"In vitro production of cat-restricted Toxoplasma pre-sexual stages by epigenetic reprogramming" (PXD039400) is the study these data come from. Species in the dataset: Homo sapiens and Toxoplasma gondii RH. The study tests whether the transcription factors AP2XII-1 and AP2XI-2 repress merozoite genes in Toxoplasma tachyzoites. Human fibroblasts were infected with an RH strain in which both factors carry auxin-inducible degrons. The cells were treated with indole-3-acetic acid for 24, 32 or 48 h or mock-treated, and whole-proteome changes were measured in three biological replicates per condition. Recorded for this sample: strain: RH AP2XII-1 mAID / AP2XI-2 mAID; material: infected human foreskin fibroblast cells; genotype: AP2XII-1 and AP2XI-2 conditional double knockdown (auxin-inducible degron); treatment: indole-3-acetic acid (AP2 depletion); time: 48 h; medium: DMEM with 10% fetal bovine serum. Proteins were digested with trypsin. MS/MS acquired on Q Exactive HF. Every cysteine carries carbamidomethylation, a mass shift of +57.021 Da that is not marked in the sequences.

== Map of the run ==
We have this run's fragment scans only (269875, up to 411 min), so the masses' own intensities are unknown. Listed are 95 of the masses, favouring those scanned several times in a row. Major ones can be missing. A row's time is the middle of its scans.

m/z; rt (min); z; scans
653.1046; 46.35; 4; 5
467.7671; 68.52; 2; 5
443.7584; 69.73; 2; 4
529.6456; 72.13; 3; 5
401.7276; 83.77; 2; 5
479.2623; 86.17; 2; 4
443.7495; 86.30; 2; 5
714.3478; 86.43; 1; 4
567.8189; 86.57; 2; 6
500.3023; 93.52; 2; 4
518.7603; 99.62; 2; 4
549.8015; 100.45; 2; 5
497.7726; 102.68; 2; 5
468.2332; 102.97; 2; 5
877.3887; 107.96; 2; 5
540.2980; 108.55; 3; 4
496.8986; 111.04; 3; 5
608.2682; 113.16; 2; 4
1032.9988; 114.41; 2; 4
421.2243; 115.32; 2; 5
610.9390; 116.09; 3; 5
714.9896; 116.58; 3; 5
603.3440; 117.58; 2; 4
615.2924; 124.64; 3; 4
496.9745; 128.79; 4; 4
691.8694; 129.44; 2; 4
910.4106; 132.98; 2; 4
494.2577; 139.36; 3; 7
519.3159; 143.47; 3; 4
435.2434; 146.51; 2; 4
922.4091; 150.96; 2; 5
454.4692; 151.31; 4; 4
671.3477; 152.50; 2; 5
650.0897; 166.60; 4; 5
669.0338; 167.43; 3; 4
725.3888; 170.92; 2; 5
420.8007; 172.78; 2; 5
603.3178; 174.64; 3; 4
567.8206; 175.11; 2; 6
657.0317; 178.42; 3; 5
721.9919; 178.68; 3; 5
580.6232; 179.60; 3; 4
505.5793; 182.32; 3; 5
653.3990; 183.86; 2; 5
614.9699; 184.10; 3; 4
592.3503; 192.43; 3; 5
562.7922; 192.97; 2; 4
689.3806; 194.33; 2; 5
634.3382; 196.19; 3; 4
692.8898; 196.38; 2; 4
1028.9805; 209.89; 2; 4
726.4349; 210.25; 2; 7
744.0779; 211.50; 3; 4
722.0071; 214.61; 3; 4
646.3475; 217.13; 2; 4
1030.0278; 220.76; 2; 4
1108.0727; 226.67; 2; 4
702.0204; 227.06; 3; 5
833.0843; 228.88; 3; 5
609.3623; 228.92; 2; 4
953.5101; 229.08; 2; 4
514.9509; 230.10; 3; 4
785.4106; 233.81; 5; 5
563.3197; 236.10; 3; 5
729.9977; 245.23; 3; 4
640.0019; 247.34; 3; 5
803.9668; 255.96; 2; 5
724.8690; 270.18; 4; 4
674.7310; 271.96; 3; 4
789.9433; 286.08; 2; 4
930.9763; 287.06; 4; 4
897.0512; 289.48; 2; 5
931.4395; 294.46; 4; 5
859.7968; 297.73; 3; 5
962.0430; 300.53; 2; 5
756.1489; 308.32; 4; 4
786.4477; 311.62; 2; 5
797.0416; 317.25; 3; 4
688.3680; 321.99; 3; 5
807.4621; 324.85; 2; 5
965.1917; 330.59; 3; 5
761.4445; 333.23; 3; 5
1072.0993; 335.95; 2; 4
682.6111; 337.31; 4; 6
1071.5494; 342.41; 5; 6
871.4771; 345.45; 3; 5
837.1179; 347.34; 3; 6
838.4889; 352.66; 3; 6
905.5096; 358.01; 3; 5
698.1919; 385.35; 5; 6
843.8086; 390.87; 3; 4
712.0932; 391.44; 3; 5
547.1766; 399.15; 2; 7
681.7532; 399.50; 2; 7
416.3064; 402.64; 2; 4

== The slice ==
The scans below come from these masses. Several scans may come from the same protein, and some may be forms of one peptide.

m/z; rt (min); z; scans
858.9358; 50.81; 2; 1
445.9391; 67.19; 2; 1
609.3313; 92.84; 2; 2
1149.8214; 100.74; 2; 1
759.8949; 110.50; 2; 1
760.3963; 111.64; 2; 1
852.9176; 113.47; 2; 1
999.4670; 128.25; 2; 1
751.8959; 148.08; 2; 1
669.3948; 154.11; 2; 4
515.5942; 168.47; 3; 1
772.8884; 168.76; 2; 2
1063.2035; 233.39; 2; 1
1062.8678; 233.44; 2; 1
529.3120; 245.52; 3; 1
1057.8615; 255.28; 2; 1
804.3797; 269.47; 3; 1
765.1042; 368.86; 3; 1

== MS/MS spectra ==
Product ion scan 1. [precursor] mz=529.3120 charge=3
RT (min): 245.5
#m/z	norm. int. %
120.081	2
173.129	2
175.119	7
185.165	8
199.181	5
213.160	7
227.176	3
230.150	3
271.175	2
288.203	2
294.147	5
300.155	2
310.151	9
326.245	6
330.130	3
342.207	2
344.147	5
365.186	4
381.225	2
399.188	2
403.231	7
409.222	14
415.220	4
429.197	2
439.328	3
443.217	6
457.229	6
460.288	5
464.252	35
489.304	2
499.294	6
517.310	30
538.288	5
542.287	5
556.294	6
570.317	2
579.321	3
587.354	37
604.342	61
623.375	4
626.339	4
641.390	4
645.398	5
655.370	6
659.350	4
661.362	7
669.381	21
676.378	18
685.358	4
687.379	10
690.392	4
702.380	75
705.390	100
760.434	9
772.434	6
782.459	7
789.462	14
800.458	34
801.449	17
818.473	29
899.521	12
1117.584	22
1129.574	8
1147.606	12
Hits:
- VLLLDDVLTSGTAIR [99%]
Source protein: orotate phosphoribosyltransferase (BN1205_074590, B9PKU3, Toxoplasma gondii)
Identified fragments:
705.390	y7
604.342	y6
800.458	y8-H2O
517.310	y5
818.473	y8
669.381	b6
801.449	y8-NH3
1147.606	y11
185.165	a2
213.160	b2
175.119	y1
326.245	b3
457.229	LLDD internal
443.217	LDDV internal
199.181	LL-CO internal
344.147	LDD internal
460.288	y4
641.390	a6
330.130	DDV internal
439.328	b4
227.176	LL internal
288.203	y2
271.175	y2-NH3

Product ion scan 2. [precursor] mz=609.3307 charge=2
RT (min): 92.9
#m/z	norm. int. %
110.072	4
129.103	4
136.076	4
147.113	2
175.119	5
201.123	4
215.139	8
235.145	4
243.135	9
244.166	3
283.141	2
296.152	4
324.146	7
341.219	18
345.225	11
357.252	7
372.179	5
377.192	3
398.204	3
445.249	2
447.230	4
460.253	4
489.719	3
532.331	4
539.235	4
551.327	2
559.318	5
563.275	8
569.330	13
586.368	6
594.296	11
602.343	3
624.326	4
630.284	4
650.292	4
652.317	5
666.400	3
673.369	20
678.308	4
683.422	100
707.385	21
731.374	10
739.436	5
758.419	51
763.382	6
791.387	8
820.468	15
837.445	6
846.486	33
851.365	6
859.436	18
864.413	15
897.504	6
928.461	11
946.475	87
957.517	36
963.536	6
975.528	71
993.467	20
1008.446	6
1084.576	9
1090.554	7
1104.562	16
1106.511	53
Hits:
- LEEYPGQLLR [99%]
Source protein: Heat shock protein HSLV, putative (BN1205_019710, B9Q6F6, Toxoplasma gondii)
Identified fragments:
683.422	y6
975.528	y8
957.517	y8-H2O
846.486	y7
1104.562	y9
243.135	b2
215.139	a2
586.368	y5
175.119	y1
372.179	b3
136.076	Y immonium
666.400	y6-NH3
283.141	PGQ internal

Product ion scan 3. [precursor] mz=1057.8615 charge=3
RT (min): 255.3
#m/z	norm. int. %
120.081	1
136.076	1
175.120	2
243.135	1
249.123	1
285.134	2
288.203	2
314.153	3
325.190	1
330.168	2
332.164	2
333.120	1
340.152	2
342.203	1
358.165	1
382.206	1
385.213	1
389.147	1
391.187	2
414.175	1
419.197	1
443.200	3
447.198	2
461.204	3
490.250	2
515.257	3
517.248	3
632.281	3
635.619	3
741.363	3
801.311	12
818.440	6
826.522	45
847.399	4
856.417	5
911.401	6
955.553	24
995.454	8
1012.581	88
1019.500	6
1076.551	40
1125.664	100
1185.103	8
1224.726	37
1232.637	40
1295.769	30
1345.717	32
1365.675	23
Hits:
- MSLEVSGVGDVLESHDGILGVGSGGPYAVAAAR via the M+1 peak [60%]
Source protein: Heat shock protein HSLV, putative (BN1205_019710, B9Q6F6, Toxoplasma gondii), if the peptide is right
Identified fragments:
1232.637	y14
1076.551	y12
1345.717	y15
818.440	y8
314.153	b3-H2O
461.204	b4
443.200	b4-H2O
175.120	y1
330.168	SLE internal
332.164	b3
342.203	LEV internal
136.076	Y immonium

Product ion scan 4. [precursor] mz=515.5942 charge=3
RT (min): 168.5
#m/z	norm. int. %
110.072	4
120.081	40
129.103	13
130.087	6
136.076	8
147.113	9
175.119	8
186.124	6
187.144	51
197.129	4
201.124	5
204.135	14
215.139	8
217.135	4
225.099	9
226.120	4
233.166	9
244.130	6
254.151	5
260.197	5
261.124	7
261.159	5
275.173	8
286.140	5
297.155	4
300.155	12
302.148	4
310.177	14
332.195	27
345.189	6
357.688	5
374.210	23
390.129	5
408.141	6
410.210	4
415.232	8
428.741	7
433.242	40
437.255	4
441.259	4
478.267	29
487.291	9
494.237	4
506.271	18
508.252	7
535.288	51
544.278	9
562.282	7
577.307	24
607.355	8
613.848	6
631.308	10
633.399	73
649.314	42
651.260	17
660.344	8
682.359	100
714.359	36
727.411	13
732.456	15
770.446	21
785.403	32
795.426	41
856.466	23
Hits:
- SGVEYDVLFGPAYK [99%]
Source protein: orotate phosphoribosyltransferase (BN1205_074590, B9PKU3, Toxoplasma gondii)
Identified fragments:
682.359	y6
535.288	y5
120.081	F immonium
478.267	y4
651.260	b6
310.177	y2
129.103	y1-H2O
147.113	y1
136.076	Y immonium
415.232	LFGP internal
130.087	y1-NH3
244.130	b3
408.141	EYD internal
390.129	EYD-H2O internal
286.140	GVE internal
226.120	b3-H2O
302.148	FGP internal

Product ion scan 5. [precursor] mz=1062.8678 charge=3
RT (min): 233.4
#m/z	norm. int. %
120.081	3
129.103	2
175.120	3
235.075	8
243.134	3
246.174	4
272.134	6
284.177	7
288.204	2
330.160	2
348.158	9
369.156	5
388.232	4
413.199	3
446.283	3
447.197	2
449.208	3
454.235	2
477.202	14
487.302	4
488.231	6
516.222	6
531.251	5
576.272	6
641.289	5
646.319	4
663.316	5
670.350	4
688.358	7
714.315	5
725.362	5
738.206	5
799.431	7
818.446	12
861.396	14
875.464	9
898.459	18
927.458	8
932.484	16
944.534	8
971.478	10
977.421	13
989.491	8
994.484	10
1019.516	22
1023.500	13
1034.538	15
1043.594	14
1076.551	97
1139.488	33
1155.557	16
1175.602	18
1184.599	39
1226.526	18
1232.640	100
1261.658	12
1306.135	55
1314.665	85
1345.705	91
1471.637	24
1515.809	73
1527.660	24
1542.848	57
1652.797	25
Hits:
- M[+15.9949]SLEVSGVGDVLESHDGILGVGSGGPYAVAAAR [99%]
Source protein: Heat shock protein HSLV, putative (BN1205_019710, B9Q6F6, Toxoplasma gondii)
Identified fragments:
1232.640	y14
1076.551	y12
1345.705	y15
1515.809	y17
1306.135	y28^2
1184.599	y25^2
1019.516	y11
1175.602	y13
932.484	y10
477.202	b4
818.446	y8
348.158	b3
875.464	y9
235.075	b2
576.272	b5
388.232	y4
487.302	y5
175.120	y1
449.208	a4
243.134	LE internal

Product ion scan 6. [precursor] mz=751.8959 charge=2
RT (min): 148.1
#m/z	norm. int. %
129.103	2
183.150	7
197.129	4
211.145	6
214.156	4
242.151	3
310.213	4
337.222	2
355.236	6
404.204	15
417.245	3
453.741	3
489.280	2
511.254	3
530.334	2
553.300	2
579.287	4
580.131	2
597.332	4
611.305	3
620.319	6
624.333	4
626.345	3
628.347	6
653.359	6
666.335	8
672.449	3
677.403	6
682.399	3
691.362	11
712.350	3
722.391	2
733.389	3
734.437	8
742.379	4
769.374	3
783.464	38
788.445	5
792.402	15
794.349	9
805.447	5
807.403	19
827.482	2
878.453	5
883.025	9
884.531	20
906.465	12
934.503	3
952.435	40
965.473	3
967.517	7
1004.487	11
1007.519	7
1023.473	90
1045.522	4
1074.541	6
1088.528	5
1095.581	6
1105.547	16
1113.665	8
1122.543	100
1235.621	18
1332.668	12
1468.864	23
Hits:
- GIPIVACTAMSLNR [99%]
Source protein: orotate phosphoribosyltransferase (BN1205_074590, B9PKU3, Toxoplasma gondii)
Identified fragments:
1122.543	y10
1023.473	y9
952.435	y8
1235.621	y11
792.402	y7
1332.668	y12
691.362	y6
183.150	IP-CO internal
211.145	IP internal
620.319	y5
310.213	PIV internal
489.280	y4

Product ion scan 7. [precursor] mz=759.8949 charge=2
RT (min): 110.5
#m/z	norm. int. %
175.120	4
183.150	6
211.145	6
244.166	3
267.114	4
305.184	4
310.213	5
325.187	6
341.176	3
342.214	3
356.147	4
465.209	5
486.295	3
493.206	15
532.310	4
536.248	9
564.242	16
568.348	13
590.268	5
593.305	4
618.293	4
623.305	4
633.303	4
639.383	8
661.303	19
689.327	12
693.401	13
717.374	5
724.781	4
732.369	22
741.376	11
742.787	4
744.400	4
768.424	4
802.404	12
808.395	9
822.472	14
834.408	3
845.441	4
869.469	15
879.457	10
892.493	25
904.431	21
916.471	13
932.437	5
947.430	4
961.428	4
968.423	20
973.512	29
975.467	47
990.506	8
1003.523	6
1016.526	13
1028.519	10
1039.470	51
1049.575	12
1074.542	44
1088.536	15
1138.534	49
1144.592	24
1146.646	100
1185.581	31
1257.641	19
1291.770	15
Compared with scan 6, this peptide measures about 16.00 Da heavier. Shifted by that mass: scan 6's y7 to 808.395, y8 to 968.423, y9 to 1039.470, y10 to 1138.534.
Hits:
- GIPIVACTAM[+15.9949]SLNR [90%]
Source protein: orotate phosphoribosyltransferase (BN1205_074590, B9PKU3, Toxoplasma gondii)
Identified fragments:
1039.470	y9
1138.534	y10
975.467	y9-CH4SO
1074.542	y10-CH4SO
904.431	y8-CH4SO
968.423	y8
689.327	y6-H2O
808.395	y7
618.293	y5-H2O
175.120	y1
744.400	y7-CH4SO

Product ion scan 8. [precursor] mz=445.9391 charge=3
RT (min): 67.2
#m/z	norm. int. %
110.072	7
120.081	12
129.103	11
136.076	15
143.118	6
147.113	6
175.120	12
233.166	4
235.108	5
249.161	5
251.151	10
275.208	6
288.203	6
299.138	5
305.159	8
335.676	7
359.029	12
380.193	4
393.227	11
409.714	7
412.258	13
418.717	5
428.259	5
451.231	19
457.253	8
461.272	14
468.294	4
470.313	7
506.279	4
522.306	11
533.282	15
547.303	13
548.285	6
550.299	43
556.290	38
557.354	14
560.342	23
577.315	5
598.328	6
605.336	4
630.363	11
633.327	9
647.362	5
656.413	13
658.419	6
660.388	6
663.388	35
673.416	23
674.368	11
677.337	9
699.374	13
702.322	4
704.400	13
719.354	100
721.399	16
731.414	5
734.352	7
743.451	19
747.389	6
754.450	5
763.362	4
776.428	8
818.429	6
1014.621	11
Hits:
- HLEAVLIVADKK [99%]
Source protein: Heat shock protein HSLV, putative (BN1205_019710, B9Q6F6, Toxoplasma gondii)
Identified fragments:
550.299	b5
663.388	b6
560.342	y5
451.231	b4
461.272	y4
522.306	a5
129.103	y1-H2O
251.151	b2
110.072	H immonium
147.113	y1
275.208	y2
380.193	b3

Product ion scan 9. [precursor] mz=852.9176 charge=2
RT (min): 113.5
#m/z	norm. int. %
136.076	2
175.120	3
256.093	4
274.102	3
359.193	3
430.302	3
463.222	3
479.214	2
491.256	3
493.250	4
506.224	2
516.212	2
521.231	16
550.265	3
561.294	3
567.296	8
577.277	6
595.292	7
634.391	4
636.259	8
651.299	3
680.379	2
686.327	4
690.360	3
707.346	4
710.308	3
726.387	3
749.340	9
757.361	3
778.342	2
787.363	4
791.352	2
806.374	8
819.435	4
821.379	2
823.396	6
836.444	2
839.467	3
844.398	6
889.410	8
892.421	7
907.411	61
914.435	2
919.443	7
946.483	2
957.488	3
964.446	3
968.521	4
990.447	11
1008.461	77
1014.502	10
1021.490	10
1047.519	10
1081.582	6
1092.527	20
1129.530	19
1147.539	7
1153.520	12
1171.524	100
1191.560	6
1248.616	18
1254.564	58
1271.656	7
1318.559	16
Hits:
- ALYDIDGLSAHEICK [90%]
Source protein: Heat shock protein HSLV, putative (BN1205_019710, B9Q6F6, Toxoplasma gondii)
Identified fragments:
1129.530	y10
1014.502	y9
844.398	y7
686.327	y5
957.488	y8
463.222	b4
757.361	y6
136.076	Y immonium
Further peaks fit a co-eluting peptide: GTDIM[+15.9949]YTGTLDCWR, charge 2, m/z 852.87; its peaks: y1 175.120, b3 274.102, y3 521.231, y4 636.259, y5 749.340, y7 907.411, y8 1008.461, y9 1171.524, y10 1318.559

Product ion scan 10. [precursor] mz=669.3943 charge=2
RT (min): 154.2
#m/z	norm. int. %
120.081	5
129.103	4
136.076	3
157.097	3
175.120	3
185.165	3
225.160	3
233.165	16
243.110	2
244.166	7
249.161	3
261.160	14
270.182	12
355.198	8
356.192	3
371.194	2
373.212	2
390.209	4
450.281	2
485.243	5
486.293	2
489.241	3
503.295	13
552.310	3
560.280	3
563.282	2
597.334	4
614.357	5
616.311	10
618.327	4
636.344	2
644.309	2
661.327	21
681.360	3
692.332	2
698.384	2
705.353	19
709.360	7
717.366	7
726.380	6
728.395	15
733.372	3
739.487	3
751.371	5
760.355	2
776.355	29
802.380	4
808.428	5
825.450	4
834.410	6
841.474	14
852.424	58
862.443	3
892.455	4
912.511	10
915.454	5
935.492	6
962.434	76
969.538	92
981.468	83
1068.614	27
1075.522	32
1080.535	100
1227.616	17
Hits:
- GVLVGALNQLEPK [99%]
Source protein: orotate phosphoribosyltransferase (BN1205_074590, B9PKU3, Toxoplasma gondii)
Identified fragments:
969.538	y9
1068.614	y10
728.395	y6
841.474	y7
270.182	b3
912.511	y8
355.198	y3-H2O
244.166	y2
614.357	y5
129.103	a2
356.192	y6-NH3^2
157.097	b2
371.194	QLE internal
373.212	y3
486.293	y4

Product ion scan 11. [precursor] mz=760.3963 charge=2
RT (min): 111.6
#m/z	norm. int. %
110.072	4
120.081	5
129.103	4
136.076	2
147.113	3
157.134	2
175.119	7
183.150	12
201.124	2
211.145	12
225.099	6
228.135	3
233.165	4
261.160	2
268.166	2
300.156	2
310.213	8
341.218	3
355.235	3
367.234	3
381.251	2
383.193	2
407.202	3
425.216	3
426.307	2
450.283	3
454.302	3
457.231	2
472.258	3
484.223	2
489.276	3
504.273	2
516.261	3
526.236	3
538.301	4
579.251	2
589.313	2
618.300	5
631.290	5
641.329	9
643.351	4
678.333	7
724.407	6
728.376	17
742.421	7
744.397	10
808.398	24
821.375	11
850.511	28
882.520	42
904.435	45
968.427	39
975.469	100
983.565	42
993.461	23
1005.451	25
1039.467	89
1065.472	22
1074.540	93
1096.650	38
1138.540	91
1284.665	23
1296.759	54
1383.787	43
Hits:
- GIPIVACTAM[+15.9949]SLNR via the M+1 peak [99%]
Source protein: orotate phosphoribosyltransferase (BN1205_074590, B9PKU3, Toxoplasma gondii)
Identified fragments:
975.469	y9-CH4SO
1074.540	y10-CH4SO
1138.540	y10
1039.467	y9
904.435	y8-CH4SO
968.427	y8
808.398	y7
1284.665	y12-CH4SO
744.397	y7-CH4SO
310.213	PIV internal
175.119	y1
618.300	y5-H2O
643.351	y6-CH4SO
489.276	y4
472.258	y4-NH3
268.166	b3
381.251	b4

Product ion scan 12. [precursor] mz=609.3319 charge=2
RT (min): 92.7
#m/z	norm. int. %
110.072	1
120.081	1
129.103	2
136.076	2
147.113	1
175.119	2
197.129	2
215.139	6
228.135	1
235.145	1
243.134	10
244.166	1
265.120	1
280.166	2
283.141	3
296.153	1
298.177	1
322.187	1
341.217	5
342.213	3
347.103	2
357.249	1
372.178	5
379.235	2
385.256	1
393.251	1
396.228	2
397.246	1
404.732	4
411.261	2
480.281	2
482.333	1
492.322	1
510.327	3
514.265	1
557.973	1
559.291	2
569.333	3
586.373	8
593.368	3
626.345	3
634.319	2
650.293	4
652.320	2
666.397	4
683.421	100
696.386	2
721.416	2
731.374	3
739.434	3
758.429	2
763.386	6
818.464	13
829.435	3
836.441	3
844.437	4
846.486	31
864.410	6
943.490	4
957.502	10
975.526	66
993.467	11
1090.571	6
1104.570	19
The same precursor as scan 2 and at about the same time. The peaks in common include that scan's b2, b3, y1, y5, y6, y7, y8 and y9.
Hits:
- LEEYPGQLLR [99%]
Source protein: Heat shock protein HSLV, putative (BN1205_019710, B9Q6F6, Toxoplasma gondii)
Identified fragments:
683.421	y6
975.526	y8
846.486	y7
1104.570	y9
243.134	b2
586.373	y5
215.139	a2
372.178	b3
666.397	y6-NH3
342.213	y6^2
283.141	PGQ internal
396.228	PGQL internal
175.119	y1
136.076	Y immonium

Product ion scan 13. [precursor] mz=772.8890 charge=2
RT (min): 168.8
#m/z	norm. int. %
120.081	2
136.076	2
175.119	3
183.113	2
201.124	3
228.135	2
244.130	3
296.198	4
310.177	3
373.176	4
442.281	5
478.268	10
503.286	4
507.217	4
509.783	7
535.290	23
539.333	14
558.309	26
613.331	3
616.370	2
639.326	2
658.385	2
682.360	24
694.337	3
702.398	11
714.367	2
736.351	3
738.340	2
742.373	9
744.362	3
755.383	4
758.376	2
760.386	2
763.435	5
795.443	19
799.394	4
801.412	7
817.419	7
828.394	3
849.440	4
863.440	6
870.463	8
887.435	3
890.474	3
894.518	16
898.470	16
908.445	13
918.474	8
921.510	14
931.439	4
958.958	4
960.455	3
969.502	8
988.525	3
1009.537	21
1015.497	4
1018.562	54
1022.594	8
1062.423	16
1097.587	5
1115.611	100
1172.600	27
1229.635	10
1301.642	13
Same neutral mass as scan 4, in a different charge state and at about the same time. Shared peaks include that scan's b3, y2, y4, y5 and y6.
Hits:
- SGVEYDVLFGPAYK [99%]
Source protein: orotate phosphoribosyltransferase (BN1205_074590, B9PKU3, Toxoplasma gondii)
Identified fragments:
1172.600	y10
682.360	y6
535.290	y5
1009.537	y9
795.443	y7
894.518	y8
1301.642	y11
478.268	y4
373.176	b4
244.130	b3
310.177	y2
120.081	F immonium
136.076	Y immonium

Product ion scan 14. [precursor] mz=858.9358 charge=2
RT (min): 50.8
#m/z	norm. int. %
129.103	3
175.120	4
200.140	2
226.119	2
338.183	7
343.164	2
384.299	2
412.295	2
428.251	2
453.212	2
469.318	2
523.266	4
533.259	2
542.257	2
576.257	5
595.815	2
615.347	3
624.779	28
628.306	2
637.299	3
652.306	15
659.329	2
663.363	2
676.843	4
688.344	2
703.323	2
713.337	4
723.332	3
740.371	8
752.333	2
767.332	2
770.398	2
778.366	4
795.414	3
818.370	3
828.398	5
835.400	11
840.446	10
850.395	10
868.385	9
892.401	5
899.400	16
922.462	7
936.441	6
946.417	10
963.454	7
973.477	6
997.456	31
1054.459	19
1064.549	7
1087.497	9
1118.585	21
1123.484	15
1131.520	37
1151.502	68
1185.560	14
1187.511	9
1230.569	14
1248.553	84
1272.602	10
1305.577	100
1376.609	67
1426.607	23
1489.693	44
Hits:
- KVLAGPPGETDEYQGR [99%]
Source protein: orotate phosphoribosyltransferase (BN1205_074590, B9PKU3, Toxoplasma gondii)
Identified fragments:
1305.577	y12
1248.553	y11
1151.502	y10
1376.609	y13
1489.693	y14
624.779	y11^2
1054.459	y9
652.306	y5
868.385	y7
576.257	y10^2
523.266	y4
175.120	y1
767.332	y6
469.318	b5
226.119	AGP internal
412.295	b4
384.299	a4

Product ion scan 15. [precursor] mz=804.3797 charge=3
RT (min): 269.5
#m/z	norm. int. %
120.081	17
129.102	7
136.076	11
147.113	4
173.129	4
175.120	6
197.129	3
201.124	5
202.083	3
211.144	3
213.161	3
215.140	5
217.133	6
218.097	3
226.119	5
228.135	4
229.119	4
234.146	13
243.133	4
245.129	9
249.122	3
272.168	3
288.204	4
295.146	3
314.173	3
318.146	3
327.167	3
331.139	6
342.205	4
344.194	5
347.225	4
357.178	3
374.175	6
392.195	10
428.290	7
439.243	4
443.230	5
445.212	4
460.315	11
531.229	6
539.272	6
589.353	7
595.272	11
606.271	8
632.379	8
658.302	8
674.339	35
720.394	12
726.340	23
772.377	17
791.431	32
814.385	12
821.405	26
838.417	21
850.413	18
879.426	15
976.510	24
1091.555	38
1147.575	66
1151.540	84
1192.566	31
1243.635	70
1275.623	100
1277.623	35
Hits:
- TSPFFFNAGM[+15.9949]FGNGQAMELISK via the M+1 peak [75%]
- TSPFFFN[+0.9840]AGM[+15.9949]FGNGQAMELISK [10%]
Source protein: orotate phosphoribosyltransferase (BN1205_074590, B9PKU3, Toxoplasma gondii)
Identified fragments for the first candidate:
1147.575	y11
1277.623	y12-NH3
791.431	y7
976.510	y9
120.081	F immonium
234.146	y2
720.394	y6
460.315	y4
392.195	PFF internal
589.353	y5
129.102	y1-H2O
374.175	MEL internal
147.113	y1
445.212	AMEL internal
347.225	y3

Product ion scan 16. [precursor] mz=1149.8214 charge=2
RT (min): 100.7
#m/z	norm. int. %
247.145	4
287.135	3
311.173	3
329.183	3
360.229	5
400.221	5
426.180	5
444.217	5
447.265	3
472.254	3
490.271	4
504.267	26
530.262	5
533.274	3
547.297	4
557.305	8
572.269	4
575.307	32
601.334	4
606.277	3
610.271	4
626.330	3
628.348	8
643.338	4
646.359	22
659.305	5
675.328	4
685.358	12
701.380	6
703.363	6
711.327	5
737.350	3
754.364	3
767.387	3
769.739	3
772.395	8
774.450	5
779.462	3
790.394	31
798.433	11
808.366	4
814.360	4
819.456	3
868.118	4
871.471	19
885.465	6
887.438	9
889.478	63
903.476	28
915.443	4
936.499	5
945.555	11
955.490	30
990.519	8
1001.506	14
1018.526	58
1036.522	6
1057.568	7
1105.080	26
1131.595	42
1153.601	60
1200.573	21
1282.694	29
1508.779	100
Hits: none found

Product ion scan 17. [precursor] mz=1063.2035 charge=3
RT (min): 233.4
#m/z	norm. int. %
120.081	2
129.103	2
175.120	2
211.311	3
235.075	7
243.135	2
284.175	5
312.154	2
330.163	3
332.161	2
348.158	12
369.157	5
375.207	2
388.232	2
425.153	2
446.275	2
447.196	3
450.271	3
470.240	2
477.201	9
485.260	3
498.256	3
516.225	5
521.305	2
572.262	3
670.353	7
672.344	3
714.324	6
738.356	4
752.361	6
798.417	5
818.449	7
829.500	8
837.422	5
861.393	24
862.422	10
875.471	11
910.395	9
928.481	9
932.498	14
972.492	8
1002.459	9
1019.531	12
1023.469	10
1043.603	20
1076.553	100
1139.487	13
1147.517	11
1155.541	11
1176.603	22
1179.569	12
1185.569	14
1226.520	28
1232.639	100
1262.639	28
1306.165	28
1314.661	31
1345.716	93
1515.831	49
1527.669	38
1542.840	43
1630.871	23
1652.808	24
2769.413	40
Hits:
- M[+15.9949]SLEVSGVGDVLESHDGILGVGSGGPYAVAAAR via the M+1 peak [99%]
Source protein: Heat shock protein HSLV, putative (BN1205_019710, B9Q6F6, Toxoplasma gondii)
Identified fragments:
1232.639	y14
1076.553	y12
1345.716	y15
1515.831	y17
1262.639	y27^2
1306.165	y28^2
1630.871	y18
1185.569	b12-H2O
932.498	y10
348.158	b3
1019.531	y11
875.471	y9
477.201	b4
818.449	y8
235.075	b2
175.120	y1
388.232	y4
243.135	LE internal
332.161	PYA internal

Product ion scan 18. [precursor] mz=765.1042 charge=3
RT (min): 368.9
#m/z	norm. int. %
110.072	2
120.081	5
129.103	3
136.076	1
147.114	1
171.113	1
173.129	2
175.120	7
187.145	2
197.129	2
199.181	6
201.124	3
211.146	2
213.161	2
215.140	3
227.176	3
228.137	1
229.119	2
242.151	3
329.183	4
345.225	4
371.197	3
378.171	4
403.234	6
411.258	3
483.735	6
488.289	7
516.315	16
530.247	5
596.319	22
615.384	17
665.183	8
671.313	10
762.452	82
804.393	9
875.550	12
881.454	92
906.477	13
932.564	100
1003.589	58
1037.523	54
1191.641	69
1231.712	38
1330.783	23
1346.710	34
Hits:
- LLQELQHTVEVAGIFVLLDR [99%]
Source protein: orotate phosphoribosyltransferase (BN1205_074590, B9PKU3, Toxoplasma gondii)
Identified fragments:
932.564	y8
762.452	y6
1191.641	b10
1003.589	y9
1231.712	y11
1330.783	y12
596.319	b10^2
615.384	y5
516.315	y4
875.550	y7
175.120	y1
403.234	y3
199.181	a2
120.081	F immonium
371.197	LQE internal
242.151	LQ internal
201.124	TV internal
227.176	b2
229.119	VE internal
173.129	TV-CO internal
213.161	VL internal
110.072	H immonium
228.137	VAG internal
171.113	VA internal

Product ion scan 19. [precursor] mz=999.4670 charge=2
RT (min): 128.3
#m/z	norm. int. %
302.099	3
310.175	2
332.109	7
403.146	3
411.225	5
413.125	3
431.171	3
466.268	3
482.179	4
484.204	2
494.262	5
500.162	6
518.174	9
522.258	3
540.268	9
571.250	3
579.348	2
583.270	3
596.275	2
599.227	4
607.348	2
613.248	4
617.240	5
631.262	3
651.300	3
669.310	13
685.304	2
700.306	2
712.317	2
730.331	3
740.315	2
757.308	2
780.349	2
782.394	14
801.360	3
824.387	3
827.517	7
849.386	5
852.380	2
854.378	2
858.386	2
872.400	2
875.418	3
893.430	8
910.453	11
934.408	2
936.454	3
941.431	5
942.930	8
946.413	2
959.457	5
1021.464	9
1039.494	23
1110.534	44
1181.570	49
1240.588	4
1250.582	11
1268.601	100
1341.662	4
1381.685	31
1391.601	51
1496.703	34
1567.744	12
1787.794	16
Hits:
- VSEDADLSAAEQLEETYK [99%]
Source protein: orotate phosphoribosyltransferase (BN1205_074590, B9PKU3, Toxoplasma gondii)
Identified fragments:
1268.601	y11
1181.570	y10
1110.534	y9
1496.703	y13
1381.685	y12
1039.494	y8
782.394	y6
669.310	y5
1567.744	y14
1250.582	y11-H2O
910.453	y7
540.268	y4
893.430	y7-NH3
332.109	SED internal
411.225	y3
941.431	b10-H2O
617.240	b6
599.227	b6-H2O
403.146	SEDA internal
522.258	y4-H2O
651.300	y5-H2O
431.171	b4
730.331	b7
302.099	DAD internal
712.317	b7-H2O
310.175	y2
484.204	b5-H2O

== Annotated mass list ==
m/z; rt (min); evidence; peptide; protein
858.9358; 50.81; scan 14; KVLAGPPGETDEYQGR; orotate phosphoribosyltransferase (B9PKU3)
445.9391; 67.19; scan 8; HLEAVLIVADKK; Heat shock protein HSLV, putative (B9Q6F6)
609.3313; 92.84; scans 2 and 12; LEEYPGQLLR; Heat shock protein HSLV, putative (B9Q6F6)
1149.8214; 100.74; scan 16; no label; -
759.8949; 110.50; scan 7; GIPIVACTAM[+15.9949]SLNR; orotate phosphoribosyltransferase (B9PKU3)
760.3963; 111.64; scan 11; GIPIVACTAM[+15.9949]SLNR via the M+1 peak; orotate phosphoribosyltransferase (B9PKU3)
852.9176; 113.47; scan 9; ALYDIDGLSAHEICK; Heat shock protein HSLV, putative (B9Q6F6)
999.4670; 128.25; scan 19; VSEDADLSAAEQLEETYK; orotate phosphoribosyltransferase (B9PKU3)
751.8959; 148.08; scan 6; GIPIVACTAMSLNR; orotate phosphoribosyltransferase (B9PKU3)
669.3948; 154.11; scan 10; GVLVGALNQLEPK; orotate phosphoribosyltransferase (B9PKU3)
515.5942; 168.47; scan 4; SGVEYDVLFGPAYK; orotate phosphoribosyltransferase (B9PKU3)
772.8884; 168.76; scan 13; SGVEYDVLFGPAYK; orotate phosphoribosyltransferase (B9PKU3)
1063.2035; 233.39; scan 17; M[+15.9949]SLEVSGVGDVLESHDGILGVGSGGPYAVAAAR via the M+1 peak; Heat shock protein HSLV, putative (B9Q6F6)
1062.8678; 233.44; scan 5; M[+15.9949]SLEVSGVGDVLESHDGILGVGSGGPYAVAAAR; Heat shock protein HSLV, putative (B9Q6F6)
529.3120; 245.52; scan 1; VLLLDDVLTSGTAIR; orotate phosphoribosyltransferase (B9PKU3)
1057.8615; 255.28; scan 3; MSLEVSGVGDVLESHDGILGVGSGGPYAVAAAR via the M+1 peak (uncertain); Heat shock protein HSLV, putative (B9Q6F6), if the peptide is right
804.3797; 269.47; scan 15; TSPFFFNAGM[+15.9949]FGNGQAMELISK via the M+1 peak (uncertain); orotate phosphoribosyltransferase (B9PKU3)
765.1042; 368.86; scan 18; LLQELQHTVEVAGIFVLLDR; orotate phosphoribosyltransferase (B9PKU3)

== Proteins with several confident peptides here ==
- Scans 1, 4, 6, 7, 10, 11, 13, 14, 15, 18 and 19: 8 peptides of orotate phosphoribosyltransferase (BN1205_074590, B9PKU3, Toxoplasma gondii). These scans cover residues 16-31, 62-83, 92-119, 141-153, 167-181, 186-205 and 209-226 of its 283 residues.
- Scans 2, 5, 8, 9, 12 and 17: 4 peptides of Heat shock protein HSLV, putative (BN1205_019710, B9Q6F6, Toxoplasma gondii). These scans cover residues 199-208 and 225-284 of its 338 residues. Scan 3 may belong here too.